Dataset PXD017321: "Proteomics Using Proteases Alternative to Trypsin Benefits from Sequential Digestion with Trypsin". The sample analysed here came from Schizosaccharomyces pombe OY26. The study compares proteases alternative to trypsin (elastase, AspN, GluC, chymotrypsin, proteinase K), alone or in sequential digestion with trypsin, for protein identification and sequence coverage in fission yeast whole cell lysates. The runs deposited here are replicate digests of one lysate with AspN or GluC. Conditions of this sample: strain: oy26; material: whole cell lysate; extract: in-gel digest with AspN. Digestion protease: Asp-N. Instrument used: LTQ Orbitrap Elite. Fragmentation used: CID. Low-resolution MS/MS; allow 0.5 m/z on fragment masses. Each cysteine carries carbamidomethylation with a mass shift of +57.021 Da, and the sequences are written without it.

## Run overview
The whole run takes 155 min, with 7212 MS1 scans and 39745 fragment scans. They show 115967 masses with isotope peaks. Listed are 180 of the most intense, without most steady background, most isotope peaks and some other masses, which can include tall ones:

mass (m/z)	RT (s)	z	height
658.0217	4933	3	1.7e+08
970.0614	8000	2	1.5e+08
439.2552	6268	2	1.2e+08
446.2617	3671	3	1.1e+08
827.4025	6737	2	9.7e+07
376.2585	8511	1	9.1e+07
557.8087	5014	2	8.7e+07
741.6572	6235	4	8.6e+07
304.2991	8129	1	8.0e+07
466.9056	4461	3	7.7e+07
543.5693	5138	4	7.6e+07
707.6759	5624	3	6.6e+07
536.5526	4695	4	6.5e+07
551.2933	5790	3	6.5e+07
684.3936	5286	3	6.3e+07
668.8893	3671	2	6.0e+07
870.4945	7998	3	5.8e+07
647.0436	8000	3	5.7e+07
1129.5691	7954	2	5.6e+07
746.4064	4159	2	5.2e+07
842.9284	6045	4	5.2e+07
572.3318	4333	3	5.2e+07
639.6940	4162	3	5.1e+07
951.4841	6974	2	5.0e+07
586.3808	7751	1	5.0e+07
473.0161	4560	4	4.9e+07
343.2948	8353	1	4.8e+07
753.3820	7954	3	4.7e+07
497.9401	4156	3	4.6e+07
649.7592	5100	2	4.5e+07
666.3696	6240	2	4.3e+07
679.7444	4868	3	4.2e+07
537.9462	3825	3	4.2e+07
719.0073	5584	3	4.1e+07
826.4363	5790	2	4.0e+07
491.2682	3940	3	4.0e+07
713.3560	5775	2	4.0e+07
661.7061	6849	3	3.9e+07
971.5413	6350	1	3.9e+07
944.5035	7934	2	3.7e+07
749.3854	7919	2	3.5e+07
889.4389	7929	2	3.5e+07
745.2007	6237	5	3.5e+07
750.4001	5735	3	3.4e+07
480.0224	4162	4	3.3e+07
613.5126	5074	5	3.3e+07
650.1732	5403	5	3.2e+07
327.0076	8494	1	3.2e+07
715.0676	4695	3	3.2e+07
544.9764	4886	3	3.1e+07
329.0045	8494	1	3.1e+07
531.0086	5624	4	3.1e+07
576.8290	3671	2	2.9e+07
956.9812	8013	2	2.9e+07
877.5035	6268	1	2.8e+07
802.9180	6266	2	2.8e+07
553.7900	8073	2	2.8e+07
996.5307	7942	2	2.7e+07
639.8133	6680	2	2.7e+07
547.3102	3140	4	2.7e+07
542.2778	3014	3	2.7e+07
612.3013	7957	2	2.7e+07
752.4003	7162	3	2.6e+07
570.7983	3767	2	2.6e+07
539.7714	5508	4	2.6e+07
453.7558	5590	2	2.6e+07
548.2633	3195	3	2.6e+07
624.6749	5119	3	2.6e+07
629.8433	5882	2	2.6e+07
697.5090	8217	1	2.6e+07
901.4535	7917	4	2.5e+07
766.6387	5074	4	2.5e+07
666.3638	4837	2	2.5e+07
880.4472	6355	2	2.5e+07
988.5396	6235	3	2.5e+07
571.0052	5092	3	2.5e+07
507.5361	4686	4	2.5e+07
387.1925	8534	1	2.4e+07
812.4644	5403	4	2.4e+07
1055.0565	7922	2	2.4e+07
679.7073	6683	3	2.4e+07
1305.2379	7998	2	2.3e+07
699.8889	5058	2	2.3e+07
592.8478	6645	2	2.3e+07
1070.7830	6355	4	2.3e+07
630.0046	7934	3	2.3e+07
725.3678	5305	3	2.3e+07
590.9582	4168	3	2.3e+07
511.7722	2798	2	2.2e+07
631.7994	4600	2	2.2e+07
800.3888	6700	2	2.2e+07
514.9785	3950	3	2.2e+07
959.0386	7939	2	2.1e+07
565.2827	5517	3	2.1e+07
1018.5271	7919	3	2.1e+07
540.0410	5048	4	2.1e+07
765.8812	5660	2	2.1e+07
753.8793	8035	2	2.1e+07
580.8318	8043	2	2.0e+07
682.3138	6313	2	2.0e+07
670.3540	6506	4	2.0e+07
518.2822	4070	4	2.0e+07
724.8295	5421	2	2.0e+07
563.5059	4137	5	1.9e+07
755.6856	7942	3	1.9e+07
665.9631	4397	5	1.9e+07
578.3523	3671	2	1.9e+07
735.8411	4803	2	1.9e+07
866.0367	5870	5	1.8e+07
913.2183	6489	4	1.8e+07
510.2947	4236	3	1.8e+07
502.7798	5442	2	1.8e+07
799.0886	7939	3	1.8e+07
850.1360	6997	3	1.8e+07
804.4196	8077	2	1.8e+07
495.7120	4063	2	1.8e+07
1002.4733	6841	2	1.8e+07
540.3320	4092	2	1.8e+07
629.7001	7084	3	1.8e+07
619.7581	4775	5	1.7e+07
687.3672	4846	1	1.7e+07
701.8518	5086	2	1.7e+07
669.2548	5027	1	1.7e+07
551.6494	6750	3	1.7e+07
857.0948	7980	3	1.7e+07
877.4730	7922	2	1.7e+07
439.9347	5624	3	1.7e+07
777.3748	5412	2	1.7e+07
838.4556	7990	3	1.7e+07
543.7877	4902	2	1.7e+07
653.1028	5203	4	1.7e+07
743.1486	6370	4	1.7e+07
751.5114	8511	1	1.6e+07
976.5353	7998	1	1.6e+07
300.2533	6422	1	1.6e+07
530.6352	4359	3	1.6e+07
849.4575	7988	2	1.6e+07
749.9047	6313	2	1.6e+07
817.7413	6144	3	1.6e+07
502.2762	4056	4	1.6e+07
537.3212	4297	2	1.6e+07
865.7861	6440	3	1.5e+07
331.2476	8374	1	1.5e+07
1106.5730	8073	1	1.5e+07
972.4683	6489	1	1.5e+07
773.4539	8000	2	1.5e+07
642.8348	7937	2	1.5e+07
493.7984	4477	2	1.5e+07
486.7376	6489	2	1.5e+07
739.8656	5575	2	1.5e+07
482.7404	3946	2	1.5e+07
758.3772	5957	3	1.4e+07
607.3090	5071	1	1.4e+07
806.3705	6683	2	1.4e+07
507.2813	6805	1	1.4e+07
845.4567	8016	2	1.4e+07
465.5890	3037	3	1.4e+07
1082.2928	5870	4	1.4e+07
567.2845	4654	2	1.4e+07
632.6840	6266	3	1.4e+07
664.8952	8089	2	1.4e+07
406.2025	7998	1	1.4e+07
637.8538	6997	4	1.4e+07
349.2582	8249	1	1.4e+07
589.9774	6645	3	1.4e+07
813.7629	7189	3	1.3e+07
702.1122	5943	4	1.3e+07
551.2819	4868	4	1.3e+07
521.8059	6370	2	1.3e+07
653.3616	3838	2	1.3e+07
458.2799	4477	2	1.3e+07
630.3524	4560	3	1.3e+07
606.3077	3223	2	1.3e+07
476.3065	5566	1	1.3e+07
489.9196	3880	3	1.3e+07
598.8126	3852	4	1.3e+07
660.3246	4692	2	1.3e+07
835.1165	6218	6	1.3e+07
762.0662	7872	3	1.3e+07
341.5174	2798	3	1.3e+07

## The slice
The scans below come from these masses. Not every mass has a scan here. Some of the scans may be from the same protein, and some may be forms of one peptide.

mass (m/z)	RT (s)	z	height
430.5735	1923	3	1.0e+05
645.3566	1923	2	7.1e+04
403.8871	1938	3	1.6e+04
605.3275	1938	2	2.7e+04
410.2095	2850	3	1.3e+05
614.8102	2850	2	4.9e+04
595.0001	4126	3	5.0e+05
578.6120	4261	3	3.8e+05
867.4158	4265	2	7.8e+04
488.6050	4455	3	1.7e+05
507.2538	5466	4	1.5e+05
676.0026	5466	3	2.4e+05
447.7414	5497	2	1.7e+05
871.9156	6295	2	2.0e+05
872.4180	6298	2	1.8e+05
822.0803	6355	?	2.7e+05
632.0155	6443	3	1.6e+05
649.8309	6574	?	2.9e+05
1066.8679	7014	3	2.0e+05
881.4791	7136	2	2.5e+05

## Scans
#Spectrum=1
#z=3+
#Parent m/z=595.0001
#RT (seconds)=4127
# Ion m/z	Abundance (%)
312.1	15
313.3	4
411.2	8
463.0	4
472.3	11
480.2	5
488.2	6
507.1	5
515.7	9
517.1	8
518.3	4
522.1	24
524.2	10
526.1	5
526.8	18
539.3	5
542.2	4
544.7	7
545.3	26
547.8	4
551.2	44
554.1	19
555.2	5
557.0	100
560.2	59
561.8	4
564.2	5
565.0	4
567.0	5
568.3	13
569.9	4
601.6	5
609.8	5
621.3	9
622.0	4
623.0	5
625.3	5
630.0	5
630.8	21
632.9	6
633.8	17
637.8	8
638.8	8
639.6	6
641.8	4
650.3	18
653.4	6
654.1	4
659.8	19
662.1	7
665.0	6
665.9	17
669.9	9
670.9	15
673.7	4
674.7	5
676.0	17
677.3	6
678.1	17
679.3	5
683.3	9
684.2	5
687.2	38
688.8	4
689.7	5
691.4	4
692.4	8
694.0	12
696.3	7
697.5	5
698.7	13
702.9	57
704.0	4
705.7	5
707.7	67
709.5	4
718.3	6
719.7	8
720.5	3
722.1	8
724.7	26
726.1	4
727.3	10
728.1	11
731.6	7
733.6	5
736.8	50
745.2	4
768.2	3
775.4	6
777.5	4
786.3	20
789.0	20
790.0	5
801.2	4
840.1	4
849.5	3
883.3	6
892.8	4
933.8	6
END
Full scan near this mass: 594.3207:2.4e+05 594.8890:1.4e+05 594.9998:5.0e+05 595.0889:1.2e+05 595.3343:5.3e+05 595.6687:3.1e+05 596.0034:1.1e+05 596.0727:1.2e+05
Interpretation: DPVVLGKVRAIQHYTS
Estimated probability: 0.99
Protein: 2-oxoglutarate dehydrogenase, mitochondrial (kgd1, O74378)
Interpreted peaks: 687.2 y12^2+, 736.8 y13^2+, 786.3 y14^2+, 557.0 y15^3+, 312.1 b3, 411.2 b4, 524.2 b5, 709.5 b7, 638.8 b12^2+, 707.7 b13^2+, 789.0 b14^2+, 560.2 b15^3+, 692.4 b7-NH3

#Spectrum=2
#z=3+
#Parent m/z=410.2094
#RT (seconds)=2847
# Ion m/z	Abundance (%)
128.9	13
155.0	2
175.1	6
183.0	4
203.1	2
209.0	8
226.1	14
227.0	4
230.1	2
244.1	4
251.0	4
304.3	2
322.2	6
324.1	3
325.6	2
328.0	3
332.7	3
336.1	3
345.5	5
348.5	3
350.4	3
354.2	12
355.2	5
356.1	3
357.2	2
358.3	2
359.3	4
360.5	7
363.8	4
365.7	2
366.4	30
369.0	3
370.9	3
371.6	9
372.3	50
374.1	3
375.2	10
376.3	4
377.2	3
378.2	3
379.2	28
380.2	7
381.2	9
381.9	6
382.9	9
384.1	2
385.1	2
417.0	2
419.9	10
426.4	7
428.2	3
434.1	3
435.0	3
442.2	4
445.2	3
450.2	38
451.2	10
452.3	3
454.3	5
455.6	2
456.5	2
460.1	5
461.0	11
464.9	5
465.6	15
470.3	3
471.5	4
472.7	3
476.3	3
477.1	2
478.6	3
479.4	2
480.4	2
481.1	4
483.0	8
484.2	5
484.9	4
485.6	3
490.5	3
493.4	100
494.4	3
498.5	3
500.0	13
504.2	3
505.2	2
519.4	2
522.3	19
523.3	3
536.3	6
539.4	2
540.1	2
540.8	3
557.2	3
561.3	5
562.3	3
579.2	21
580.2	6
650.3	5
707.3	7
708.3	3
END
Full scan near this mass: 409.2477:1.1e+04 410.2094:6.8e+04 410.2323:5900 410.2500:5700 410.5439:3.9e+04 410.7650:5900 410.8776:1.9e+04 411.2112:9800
Interpretation: DKFMKEAGFR
Estimated probability: 0.99
Protein: Cytosine-containing mismatch-binding protein 1 (cmb1, Q10241)
Interpreted peaks: 175.1 y1, 322.2 y2, 379.2 y3, 450.2 y4, 579.2 y5, 707.3 y6, 354.2 y6^2+, 419.9 y7^2+, 493.4 y8^2+, 372.3 y9^3+, 244.1 b2, 522.3 b4, 650.3 b5, 226.1 b2-H2O, 381.2 b6-H2O^2+, 380.2 y3 13C, 451.2 y4 13C, 523.3 b4 13C, 580.2 y5 13C, 708.3 y6 13C

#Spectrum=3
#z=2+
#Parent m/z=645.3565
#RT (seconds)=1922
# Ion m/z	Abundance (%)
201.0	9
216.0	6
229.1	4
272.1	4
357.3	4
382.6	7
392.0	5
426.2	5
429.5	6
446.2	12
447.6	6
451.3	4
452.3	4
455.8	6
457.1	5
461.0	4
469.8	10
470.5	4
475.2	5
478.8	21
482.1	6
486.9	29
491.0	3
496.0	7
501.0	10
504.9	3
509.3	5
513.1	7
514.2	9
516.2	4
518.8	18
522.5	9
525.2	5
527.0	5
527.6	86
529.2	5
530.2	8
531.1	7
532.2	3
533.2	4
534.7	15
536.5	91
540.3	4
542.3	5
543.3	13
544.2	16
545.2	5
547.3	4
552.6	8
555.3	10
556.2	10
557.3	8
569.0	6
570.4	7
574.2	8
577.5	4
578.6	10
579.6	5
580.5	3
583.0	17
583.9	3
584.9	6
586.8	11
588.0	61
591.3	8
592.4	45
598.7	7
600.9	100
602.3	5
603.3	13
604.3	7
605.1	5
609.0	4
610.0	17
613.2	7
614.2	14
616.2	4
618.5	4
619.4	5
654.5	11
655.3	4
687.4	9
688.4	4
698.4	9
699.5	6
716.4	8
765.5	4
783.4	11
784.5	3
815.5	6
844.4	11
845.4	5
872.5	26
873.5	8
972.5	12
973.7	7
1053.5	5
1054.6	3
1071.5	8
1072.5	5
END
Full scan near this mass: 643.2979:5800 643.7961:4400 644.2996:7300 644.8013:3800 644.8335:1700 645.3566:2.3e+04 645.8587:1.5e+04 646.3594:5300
Interpretation: DSSKGKLQKVEA
Estimated probability: 0.99
Protein: Thioredoxin-like protein 1 (txl1, Q9USR1)
Interpreted peaks: 446.2 y4, 574.2 y5, 687.4 y6, 815.5 y7, 872.5 y8, 501.0 y9^2+, 544.2 y10^2+, 588.0 y11^2+, 475.2 b5, 603.3 b6, 716.4 b7, 844.4 b8, 972.5 b9, 486.9 b9^2+, 1071.5 b10, 536.5 b10^2+, 600.9 b11^2+, 556.2 y5-H2O, 272.1 b3-H2O, 457.1 b5-H2O, 698.4 b7-H2O, 1053.5 b10-H2O, 604.3 b6 13C, 845.4 b8 13C, 873.5 y8 13C, 1072.5 b10 13C

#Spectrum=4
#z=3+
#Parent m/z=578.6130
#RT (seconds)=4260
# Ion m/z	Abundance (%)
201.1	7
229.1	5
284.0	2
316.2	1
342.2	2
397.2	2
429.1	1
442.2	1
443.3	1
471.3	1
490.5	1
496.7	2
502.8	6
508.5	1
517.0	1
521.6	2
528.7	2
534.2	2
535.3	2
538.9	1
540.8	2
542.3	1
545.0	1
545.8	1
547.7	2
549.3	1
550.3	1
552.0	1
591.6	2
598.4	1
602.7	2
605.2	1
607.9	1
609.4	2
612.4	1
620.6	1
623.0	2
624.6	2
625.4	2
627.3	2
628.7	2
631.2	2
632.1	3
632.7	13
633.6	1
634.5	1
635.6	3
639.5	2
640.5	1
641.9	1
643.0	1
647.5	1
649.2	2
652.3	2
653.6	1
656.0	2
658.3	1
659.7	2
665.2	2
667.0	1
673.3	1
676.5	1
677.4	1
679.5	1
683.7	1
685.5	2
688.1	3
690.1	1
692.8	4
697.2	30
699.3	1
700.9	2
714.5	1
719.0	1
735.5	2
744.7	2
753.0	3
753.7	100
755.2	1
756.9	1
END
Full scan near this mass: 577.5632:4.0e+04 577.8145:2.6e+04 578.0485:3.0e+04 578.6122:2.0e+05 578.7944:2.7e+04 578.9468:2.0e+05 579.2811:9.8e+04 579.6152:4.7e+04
Interpretation: DILESSFESSKNYKS
Estimated probability: 0.99
Protein: 2-oxoglutarate dehydrogenase, mitochondrial (kgd1, O74378)
Interpreted peaks: 397.2 y3, 632.7 y11^2+, 697.2 y12^2+, 753.7 y13^2+, 502.8 y13^3+, 229.1 b2, 342.2 b3, 201.1 a2

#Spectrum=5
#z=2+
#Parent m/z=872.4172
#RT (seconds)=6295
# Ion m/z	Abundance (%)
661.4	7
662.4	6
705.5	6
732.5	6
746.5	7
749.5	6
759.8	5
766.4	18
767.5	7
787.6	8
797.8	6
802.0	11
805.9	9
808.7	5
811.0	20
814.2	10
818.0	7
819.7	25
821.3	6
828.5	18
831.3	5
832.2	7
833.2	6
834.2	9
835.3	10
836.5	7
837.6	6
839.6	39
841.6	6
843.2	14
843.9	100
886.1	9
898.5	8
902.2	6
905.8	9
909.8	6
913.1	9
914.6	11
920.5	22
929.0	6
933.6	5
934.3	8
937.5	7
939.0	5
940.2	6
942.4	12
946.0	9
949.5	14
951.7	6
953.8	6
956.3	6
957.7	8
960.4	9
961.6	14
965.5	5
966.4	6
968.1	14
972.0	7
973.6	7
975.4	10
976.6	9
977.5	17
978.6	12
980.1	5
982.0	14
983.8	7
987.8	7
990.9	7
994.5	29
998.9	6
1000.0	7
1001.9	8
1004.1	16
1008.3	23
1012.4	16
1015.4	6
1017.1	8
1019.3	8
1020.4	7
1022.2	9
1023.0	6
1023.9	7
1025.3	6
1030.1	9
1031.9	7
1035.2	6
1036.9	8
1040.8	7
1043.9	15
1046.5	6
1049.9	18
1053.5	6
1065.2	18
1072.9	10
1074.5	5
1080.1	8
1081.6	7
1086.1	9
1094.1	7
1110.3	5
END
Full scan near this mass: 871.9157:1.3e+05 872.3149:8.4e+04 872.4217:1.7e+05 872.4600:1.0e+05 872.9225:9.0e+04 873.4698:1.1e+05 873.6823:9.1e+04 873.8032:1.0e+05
Interpretation: DLKSAFNSNPSSFLES isolated at M+1
Estimated probability: 0.35
Protein: Thioredoxin-like protein 1 (txl1, Q9USR1), if the peptide is right
Interpreted peaks: 766.4 y7, 977.5 b9, 1074.5 b10, 960.4 b9-NH3, 767.5 y7 13C, 978.6 b9 13C

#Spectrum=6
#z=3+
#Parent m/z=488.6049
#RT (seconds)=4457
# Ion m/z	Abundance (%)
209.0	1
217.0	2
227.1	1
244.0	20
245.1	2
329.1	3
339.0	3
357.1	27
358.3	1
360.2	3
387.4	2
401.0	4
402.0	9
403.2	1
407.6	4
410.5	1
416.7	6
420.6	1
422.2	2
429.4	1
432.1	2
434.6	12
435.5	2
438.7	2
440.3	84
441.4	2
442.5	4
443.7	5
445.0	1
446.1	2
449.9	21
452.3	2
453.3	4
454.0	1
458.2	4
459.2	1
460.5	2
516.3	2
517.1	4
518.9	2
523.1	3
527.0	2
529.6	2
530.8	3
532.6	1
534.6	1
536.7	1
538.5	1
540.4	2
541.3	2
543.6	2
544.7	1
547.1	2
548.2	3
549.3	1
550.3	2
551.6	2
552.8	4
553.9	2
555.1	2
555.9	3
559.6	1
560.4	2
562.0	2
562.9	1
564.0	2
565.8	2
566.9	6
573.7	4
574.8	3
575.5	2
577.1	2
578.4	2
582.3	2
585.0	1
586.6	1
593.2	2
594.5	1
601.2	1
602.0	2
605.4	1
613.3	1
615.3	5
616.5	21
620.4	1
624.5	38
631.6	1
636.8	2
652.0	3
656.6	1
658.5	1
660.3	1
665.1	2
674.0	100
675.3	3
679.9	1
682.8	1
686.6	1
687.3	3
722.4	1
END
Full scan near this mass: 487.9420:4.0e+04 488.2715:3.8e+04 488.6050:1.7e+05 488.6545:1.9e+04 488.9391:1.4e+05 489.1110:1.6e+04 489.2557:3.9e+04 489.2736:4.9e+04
Interpretation: DWRKAFKTDVVV
Estimated probability: 0.95
Protein: 2-oxoglutarate dehydrogenase, mitochondrial (kgd1, O74378)
Interpreted peaks: 458.2 b3, 624.5 b10^2+, 674.0 b11^2+, 449.9 b11^3+, 459.2 b3 13C

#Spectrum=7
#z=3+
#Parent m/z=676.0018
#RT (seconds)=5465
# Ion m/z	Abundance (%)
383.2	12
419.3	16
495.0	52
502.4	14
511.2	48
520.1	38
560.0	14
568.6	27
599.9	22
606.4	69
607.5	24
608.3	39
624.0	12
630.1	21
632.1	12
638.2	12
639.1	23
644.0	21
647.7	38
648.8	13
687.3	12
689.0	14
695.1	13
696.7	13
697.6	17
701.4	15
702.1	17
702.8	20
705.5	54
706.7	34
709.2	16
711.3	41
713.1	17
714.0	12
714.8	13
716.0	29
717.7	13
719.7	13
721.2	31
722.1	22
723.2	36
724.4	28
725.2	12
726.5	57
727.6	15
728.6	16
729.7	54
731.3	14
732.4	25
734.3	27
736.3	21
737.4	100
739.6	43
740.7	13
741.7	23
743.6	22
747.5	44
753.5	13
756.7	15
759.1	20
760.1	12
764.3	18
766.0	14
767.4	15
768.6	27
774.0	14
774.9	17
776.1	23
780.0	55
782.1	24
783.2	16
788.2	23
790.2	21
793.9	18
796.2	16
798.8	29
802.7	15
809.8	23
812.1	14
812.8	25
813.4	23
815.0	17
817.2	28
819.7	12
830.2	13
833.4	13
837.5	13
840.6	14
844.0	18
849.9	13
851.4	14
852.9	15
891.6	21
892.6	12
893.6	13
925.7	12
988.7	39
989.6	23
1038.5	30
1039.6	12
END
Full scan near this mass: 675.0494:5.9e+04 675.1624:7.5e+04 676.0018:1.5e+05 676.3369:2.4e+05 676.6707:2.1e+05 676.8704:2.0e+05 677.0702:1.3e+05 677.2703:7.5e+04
Interpretation: DHREWLSNPWVGFASPK
Estimated probability: 0.99
Protein: 2-oxoglutarate dehydrogenase, mitochondrial (kgd1, O74378)
Interpreted peaks: 606.4 y6, 705.5 y7, 891.6 y8, 988.7 y9, 495.0 y9^2+, 837.5 b6, 1038.5 b8, 520.1 b8^2+, 568.6 b9^2+, 711.3 b11^2+, 739.6 b12^2+, 607.5 y6 13C, 892.6 y8 13C, 989.6 y9 13C, 1039.6 b8 13C

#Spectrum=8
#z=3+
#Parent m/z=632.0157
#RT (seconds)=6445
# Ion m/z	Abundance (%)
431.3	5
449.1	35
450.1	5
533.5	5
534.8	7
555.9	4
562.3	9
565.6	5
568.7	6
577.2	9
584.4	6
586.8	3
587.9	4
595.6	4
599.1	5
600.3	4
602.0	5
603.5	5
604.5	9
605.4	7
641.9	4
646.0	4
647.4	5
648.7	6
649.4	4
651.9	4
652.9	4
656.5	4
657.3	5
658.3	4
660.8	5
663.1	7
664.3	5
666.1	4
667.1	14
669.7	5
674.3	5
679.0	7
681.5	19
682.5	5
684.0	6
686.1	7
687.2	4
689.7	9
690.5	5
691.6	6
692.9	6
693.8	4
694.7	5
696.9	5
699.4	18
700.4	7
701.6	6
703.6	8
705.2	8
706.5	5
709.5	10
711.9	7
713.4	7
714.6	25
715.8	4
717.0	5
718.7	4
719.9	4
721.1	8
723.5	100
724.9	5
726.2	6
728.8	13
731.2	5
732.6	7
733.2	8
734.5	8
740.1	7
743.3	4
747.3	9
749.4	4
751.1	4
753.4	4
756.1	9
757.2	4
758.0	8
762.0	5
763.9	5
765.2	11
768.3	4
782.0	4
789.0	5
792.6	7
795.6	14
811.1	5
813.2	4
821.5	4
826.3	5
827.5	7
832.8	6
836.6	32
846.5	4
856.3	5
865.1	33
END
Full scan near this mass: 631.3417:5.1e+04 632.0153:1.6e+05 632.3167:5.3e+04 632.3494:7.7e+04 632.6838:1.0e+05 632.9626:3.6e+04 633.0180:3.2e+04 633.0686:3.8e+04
Interpretation: DTLKQIGKALYTLPEGF
Estimated probability: 0.99
Protein: 2-oxoglutarate dehydrogenase, mitochondrial (kgd1, O74378)
Interpreted peaks: 449.1 y4, 562.3 y5, 826.3 y7, 699.4 b6, 667.1 b12^2+, 723.5 b13^2+, 836.6 b15^2+, 865.1 b16^2+, 577.2 b16^3+, 714.6 b13-H2O^2+, 450.1 y4 13C, 700.4 b6 13C

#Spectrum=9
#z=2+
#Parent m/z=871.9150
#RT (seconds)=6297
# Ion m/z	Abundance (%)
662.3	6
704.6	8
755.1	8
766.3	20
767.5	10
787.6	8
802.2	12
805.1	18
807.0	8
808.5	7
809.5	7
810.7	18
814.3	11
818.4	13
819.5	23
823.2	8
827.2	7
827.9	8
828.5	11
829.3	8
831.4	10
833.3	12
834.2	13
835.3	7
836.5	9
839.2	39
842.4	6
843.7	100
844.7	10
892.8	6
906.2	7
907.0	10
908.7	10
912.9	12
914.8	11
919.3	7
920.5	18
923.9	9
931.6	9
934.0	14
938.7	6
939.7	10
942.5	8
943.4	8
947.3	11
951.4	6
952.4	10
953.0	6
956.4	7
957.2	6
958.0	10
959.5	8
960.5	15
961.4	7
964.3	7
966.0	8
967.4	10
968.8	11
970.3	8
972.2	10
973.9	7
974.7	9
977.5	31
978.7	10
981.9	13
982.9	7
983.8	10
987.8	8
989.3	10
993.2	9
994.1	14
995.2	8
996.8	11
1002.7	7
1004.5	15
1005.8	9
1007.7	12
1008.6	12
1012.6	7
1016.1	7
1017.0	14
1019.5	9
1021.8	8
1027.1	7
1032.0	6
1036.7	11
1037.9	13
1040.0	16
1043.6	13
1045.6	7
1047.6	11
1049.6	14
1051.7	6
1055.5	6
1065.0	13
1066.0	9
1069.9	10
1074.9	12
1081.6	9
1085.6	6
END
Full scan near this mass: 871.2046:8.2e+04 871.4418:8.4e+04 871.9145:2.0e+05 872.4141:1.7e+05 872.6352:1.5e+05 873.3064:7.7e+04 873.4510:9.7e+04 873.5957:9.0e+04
Interpretation: DLKSAFNSNPSSFLES
Estimated probability: 0.80
Protein: Thioredoxin-like protein 1 (txl1, Q9USR1), if the peptide is right
Interpreted peaks: 766.3 y7, 967.4 y9, 1081.6 y10, 662.3 b6, 977.5 b9, 959.5 b9-H2O

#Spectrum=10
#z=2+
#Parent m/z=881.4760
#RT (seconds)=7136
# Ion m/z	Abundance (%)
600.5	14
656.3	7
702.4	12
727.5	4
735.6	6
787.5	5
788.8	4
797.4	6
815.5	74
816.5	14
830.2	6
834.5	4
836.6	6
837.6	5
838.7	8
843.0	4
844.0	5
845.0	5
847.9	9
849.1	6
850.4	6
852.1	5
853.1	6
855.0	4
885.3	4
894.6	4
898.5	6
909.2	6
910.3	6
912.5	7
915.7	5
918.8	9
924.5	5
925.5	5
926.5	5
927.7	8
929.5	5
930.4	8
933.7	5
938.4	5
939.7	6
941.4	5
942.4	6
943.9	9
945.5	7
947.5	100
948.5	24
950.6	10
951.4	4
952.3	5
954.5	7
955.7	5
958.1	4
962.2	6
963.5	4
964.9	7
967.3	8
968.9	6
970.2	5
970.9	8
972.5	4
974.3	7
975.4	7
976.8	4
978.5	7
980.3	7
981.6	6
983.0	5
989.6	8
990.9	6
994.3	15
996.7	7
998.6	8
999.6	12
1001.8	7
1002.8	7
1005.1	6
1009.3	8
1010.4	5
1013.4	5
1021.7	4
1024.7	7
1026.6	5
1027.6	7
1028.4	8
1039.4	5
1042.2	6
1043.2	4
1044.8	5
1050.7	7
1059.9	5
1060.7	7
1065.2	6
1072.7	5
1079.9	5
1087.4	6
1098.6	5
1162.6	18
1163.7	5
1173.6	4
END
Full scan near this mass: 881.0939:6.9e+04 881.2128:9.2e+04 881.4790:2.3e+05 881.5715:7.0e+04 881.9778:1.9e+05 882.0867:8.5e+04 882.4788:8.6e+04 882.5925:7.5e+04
Interpretation: DLMTKILPSYPTGVNI
Estimated probability: 0.90
Protein: 2-oxoglutarate dehydrogenase, mitochondrial (kgd1, O74378)
Interpreted peaks: 600.5 y6, 850.4 y8, 947.5 y9, 1173.6 y11, 702.4 b6, 815.5 b7, 912.5 b8, 999.6 b9, 1162.6 b10, 929.5 y9-H2O, 797.4 b7-H2O, 894.6 b8-H2O, 981.6 b9-H2O, 787.5 a7, 816.5 b7 13C, 948.5 y9 13C, 1163.7 b10 13C

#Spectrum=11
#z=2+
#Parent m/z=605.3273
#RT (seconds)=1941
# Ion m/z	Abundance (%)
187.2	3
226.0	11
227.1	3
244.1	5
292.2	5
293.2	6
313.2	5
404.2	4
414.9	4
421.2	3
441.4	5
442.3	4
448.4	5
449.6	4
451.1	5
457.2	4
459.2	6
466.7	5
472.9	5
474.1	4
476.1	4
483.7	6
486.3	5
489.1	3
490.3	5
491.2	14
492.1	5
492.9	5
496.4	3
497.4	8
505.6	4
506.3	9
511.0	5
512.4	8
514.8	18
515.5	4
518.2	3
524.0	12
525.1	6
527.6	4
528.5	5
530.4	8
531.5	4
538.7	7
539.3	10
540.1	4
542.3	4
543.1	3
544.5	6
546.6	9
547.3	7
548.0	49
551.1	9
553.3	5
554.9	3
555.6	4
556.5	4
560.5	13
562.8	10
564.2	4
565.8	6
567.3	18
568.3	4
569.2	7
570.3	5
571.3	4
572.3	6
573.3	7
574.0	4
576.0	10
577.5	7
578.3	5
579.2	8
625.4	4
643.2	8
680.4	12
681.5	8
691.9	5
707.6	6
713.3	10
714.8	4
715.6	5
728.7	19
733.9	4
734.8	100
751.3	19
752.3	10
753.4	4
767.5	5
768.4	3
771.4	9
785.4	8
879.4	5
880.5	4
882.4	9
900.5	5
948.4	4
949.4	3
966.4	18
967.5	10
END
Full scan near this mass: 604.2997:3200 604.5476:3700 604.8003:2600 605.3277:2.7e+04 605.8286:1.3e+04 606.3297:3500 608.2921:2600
Interpretation: DKSKALKEQY
Estimated probability: 0.99
Protein: Cytosine-containing mismatch-binding protein 1 (cmb1, Q10241)
Interpreted peaks: 567.3 y4, 680.4 y5, 751.3 y6, 879.4 y7, 966.4 y8, 548.0 y9^2+, 244.1 b2, 459.2 b4, 771.4 b7, 900.5 b8, 514.8 b9^2+, 226.0 b2-H2O, 625.4 b6-H2O, 568.3 y4 13C, 752.3 y6 13C, 967.5 y8 13C

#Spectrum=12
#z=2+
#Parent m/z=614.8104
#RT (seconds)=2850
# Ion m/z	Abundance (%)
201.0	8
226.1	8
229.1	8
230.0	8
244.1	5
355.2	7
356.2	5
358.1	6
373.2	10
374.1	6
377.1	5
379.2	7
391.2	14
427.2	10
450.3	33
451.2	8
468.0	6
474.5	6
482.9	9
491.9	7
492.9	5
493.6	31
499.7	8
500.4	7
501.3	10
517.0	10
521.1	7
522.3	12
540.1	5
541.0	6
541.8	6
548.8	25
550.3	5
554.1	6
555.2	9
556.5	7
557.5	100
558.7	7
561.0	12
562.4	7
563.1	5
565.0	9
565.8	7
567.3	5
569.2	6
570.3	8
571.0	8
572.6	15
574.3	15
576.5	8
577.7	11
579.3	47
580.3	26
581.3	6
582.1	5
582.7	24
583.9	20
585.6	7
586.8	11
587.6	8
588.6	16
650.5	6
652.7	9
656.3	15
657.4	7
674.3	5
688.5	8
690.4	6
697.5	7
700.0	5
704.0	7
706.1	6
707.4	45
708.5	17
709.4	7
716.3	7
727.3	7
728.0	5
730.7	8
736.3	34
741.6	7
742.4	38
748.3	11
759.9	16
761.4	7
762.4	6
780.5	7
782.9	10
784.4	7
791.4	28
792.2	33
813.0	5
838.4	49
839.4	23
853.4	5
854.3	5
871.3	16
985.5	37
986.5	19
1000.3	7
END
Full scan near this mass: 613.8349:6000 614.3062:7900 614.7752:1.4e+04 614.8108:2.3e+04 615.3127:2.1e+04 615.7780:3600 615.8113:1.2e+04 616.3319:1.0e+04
Same neutral mass as scan 2, in a different charge state and at about the same time. The peaks in common include that scan's b2, b4, b5, y3, y4, y5, y6 and y8^2+.
Interpretation: DKFMKEAGFR
Estimated probability: 0.99
Protein: Cytosine-containing mismatch-binding protein 1 (cmb1, Q10241)
Interpreted peaks: 379.2 y3, 450.3 y4, 579.3 y5, 707.4 y6, 838.4 y7, 985.5 y8, 493.6 y8^2+, 557.5 y9^2+, 244.1 b2, 391.2 b3, 522.3 b4, 650.5 b5, 690.4 y6-NH3, 226.1 b2-H2O, 373.2 b3-H2O, 761.4 b6-H2O, 451.2 y4 13C, 708.5 y6 13C, 839.4 y7 13C, 986.5 y8 13C

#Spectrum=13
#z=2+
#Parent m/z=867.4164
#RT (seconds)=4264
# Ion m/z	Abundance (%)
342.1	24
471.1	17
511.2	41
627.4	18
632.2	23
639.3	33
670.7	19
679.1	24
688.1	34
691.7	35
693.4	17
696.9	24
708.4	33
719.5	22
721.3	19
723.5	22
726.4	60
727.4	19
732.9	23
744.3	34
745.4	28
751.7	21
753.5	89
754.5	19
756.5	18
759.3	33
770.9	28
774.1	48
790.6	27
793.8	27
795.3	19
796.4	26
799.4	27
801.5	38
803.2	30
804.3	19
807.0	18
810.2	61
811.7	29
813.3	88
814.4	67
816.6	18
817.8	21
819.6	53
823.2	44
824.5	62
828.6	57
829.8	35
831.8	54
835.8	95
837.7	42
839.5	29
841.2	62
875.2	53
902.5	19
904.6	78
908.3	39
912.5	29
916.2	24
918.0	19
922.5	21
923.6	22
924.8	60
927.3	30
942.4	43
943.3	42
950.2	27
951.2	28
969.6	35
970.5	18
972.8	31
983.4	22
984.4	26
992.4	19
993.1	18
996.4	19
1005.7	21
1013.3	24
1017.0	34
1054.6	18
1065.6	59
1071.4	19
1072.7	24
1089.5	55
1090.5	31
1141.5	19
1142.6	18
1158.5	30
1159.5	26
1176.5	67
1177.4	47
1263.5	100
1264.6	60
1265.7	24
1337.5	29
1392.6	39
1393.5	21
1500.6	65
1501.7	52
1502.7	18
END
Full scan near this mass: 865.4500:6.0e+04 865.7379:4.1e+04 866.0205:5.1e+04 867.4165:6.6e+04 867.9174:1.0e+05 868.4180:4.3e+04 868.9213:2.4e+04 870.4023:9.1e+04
The same neutral mass as scan 4, at another charge and at about the same time. Recurring here: scan 4's b3, y11^2+, y12^2+ and y13^2+.
Interpretation: DILESSFESSKNYKS
Estimated probability: 0.99
Protein: 2-oxoglutarate dehydrogenase, mitochondrial (kgd1, O74378)
Interpreted peaks: 511.2 y4, 639.3 y5, 726.4 y6, 813.3 y7, 942.4 y8, 1089.5 y9, 1176.5 y10, 1263.5 y11, 632.2 y11^2+, 1392.6 y12, 696.9 y12^2+, 753.5 y13^2+, 342.1 b3, 471.1 b4, 1337.5 b12, 1500.6 b13, 795.3 y7-H2O, 727.4 y6 13C, 1090.5 y9 13C, 1177.4 y10 13C, 1264.6 y11 13C, 1393.5 y12 13C, 1501.7 b13 13C

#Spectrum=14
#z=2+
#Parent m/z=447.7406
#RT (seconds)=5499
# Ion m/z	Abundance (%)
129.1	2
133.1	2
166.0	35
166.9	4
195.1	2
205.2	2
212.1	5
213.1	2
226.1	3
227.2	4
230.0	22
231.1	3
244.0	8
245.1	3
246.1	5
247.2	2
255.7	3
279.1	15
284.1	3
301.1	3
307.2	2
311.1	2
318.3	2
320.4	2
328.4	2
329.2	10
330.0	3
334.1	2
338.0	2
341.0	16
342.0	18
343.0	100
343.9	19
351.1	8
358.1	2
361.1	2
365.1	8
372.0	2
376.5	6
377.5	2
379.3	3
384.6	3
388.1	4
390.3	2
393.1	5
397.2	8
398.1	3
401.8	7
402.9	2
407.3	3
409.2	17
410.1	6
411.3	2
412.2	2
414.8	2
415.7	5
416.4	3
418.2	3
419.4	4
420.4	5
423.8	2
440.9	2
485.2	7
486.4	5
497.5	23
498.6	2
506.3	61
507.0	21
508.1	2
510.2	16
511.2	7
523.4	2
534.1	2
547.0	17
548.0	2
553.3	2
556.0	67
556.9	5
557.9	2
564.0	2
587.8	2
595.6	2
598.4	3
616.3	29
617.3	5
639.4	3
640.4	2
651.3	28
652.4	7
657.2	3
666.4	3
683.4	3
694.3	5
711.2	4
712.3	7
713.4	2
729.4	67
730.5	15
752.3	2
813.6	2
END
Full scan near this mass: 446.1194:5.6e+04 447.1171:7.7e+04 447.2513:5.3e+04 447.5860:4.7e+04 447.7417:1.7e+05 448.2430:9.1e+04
Interpretation: DQKIMIF
Estimated probability: 0.98
Protein: 2-oxoglutarate dehydrogenase, mitochondrial (kgd1, O74378)
Interpreted peaks: 166.0 y1, 279.1 y2, 410.1 y3, 651.3 y5, 244.0 b2, 485.2 b4, 616.3 b5, 729.4 b6, 365.1 b6^2+, 226.1 b2-H2O, 411.3 y3 13C, 617.3 b5 13C, 652.4 y5 13C, 730.5 b6 13C

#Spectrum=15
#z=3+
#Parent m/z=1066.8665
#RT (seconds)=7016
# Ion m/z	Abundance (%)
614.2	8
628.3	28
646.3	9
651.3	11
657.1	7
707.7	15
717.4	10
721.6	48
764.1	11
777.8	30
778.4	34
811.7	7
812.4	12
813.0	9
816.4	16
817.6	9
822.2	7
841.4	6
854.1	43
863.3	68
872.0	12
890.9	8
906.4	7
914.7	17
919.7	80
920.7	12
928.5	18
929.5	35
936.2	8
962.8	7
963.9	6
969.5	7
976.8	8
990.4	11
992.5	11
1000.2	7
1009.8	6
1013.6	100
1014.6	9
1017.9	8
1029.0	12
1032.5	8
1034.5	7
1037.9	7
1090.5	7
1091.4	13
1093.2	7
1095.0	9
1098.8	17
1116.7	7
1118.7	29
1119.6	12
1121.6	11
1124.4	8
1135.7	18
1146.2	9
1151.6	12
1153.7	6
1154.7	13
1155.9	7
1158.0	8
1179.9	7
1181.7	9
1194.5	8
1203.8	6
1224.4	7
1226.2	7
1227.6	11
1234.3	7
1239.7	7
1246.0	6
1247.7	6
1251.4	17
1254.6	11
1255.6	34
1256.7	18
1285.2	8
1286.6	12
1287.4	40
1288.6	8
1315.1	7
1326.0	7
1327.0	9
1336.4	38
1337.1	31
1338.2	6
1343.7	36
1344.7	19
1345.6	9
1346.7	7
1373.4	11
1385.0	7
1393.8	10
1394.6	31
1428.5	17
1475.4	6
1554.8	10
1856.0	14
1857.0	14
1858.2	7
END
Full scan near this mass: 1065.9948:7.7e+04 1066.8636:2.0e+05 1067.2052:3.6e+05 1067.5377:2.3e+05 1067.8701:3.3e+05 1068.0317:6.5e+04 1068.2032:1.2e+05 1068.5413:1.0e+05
Interpretation: (+42.01)-SVIEIRSYQHWISTIPKSGYLAVDCYA
Estimated probability: 0.99
Protein: Thioredoxin-like protein 1 (txl1, Q9USR1)
Interpreted peaks: 1343.7 y12, 990.4 b8, 1255.6 b10, 628.3 b10^2+, 721.6 b11^2+, 1554.8 b12, 872.0 b14^2+, 1856.0 b15, 928.5 b15^2+, 1251.4 b21^2+, 1286.6 b22^2+, 1336.4 b23^2+, 1393.8 b24^2+, 863.3 b14-H2O^2+, 919.7 b15-H2O^2+, 1385.0 b24-H2O^2+, 1118.7 b9 or y10, 1256.7 b10 13C, 1344.7 y12 13C, 1857.0 b15 13C

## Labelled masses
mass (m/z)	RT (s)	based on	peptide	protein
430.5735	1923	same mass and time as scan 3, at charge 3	DSSKGKLQKVEA	txl1
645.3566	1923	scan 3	DSSKGKLQKVEA	txl1
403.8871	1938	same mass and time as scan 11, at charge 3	DKSKALKEQY	cmb1
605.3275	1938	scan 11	DKSKALKEQY	cmb1
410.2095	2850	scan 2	DKFMKEAGFR	cmb1
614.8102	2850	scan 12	DKFMKEAGFR	cmb1
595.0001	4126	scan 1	DPVVLGKVRAIQHYTS	kgd1
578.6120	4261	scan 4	DILESSFESSKNYKS	kgd1
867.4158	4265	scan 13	DILESSFESSKNYKS	kgd1
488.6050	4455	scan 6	DWRKAFKTDVVV	kgd1
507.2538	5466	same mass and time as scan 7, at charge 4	DHREWLSNPWVGFASPK	kgd1
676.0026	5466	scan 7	DHREWLSNPWVGFASPK	kgd1
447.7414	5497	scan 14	DQKIMIF	kgd1
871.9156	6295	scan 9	DLKSAFNSNPSSFLES (uncertain)	txl1, if the peptide is right
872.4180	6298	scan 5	DLKSAFNSNPSSFLES isolated at M+1 (only a guess)	txl1, if the peptide is right
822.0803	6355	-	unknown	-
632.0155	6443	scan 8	DTLKQIGKALYTLPEGF	kgd1
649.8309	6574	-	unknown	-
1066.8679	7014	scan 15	(+42.01)-SVIEIRSYQHWISTIPKSGYLAVDCYA	txl1
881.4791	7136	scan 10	DLMTKILPSYPTGVNI	kgd1

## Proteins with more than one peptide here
- Scans 1, 4, 6, 7, 8, 10, 13 and 14: 7 peptides of 2-oxoglutarate dehydrogenase, mitochondrial (kgd1, O74378). These scans cover residues 242-248, 373-388, 485-496 and 557-621 of its 1009 residues.
- Scans 2, 11 and 12: 2 peptides of Cytosine-containing mismatch-binding protein 1 (cmb1, Q10241). These scans cover residues 180-199 of its 199 residues.
- Scans 3 and 15: 2 peptides of Thioredoxin-like protein 1 (txl1, Q9USR1). These scans cover residues 2-28 and 279-290 of its 290 residues. Scans 5 and 9 may belong here too.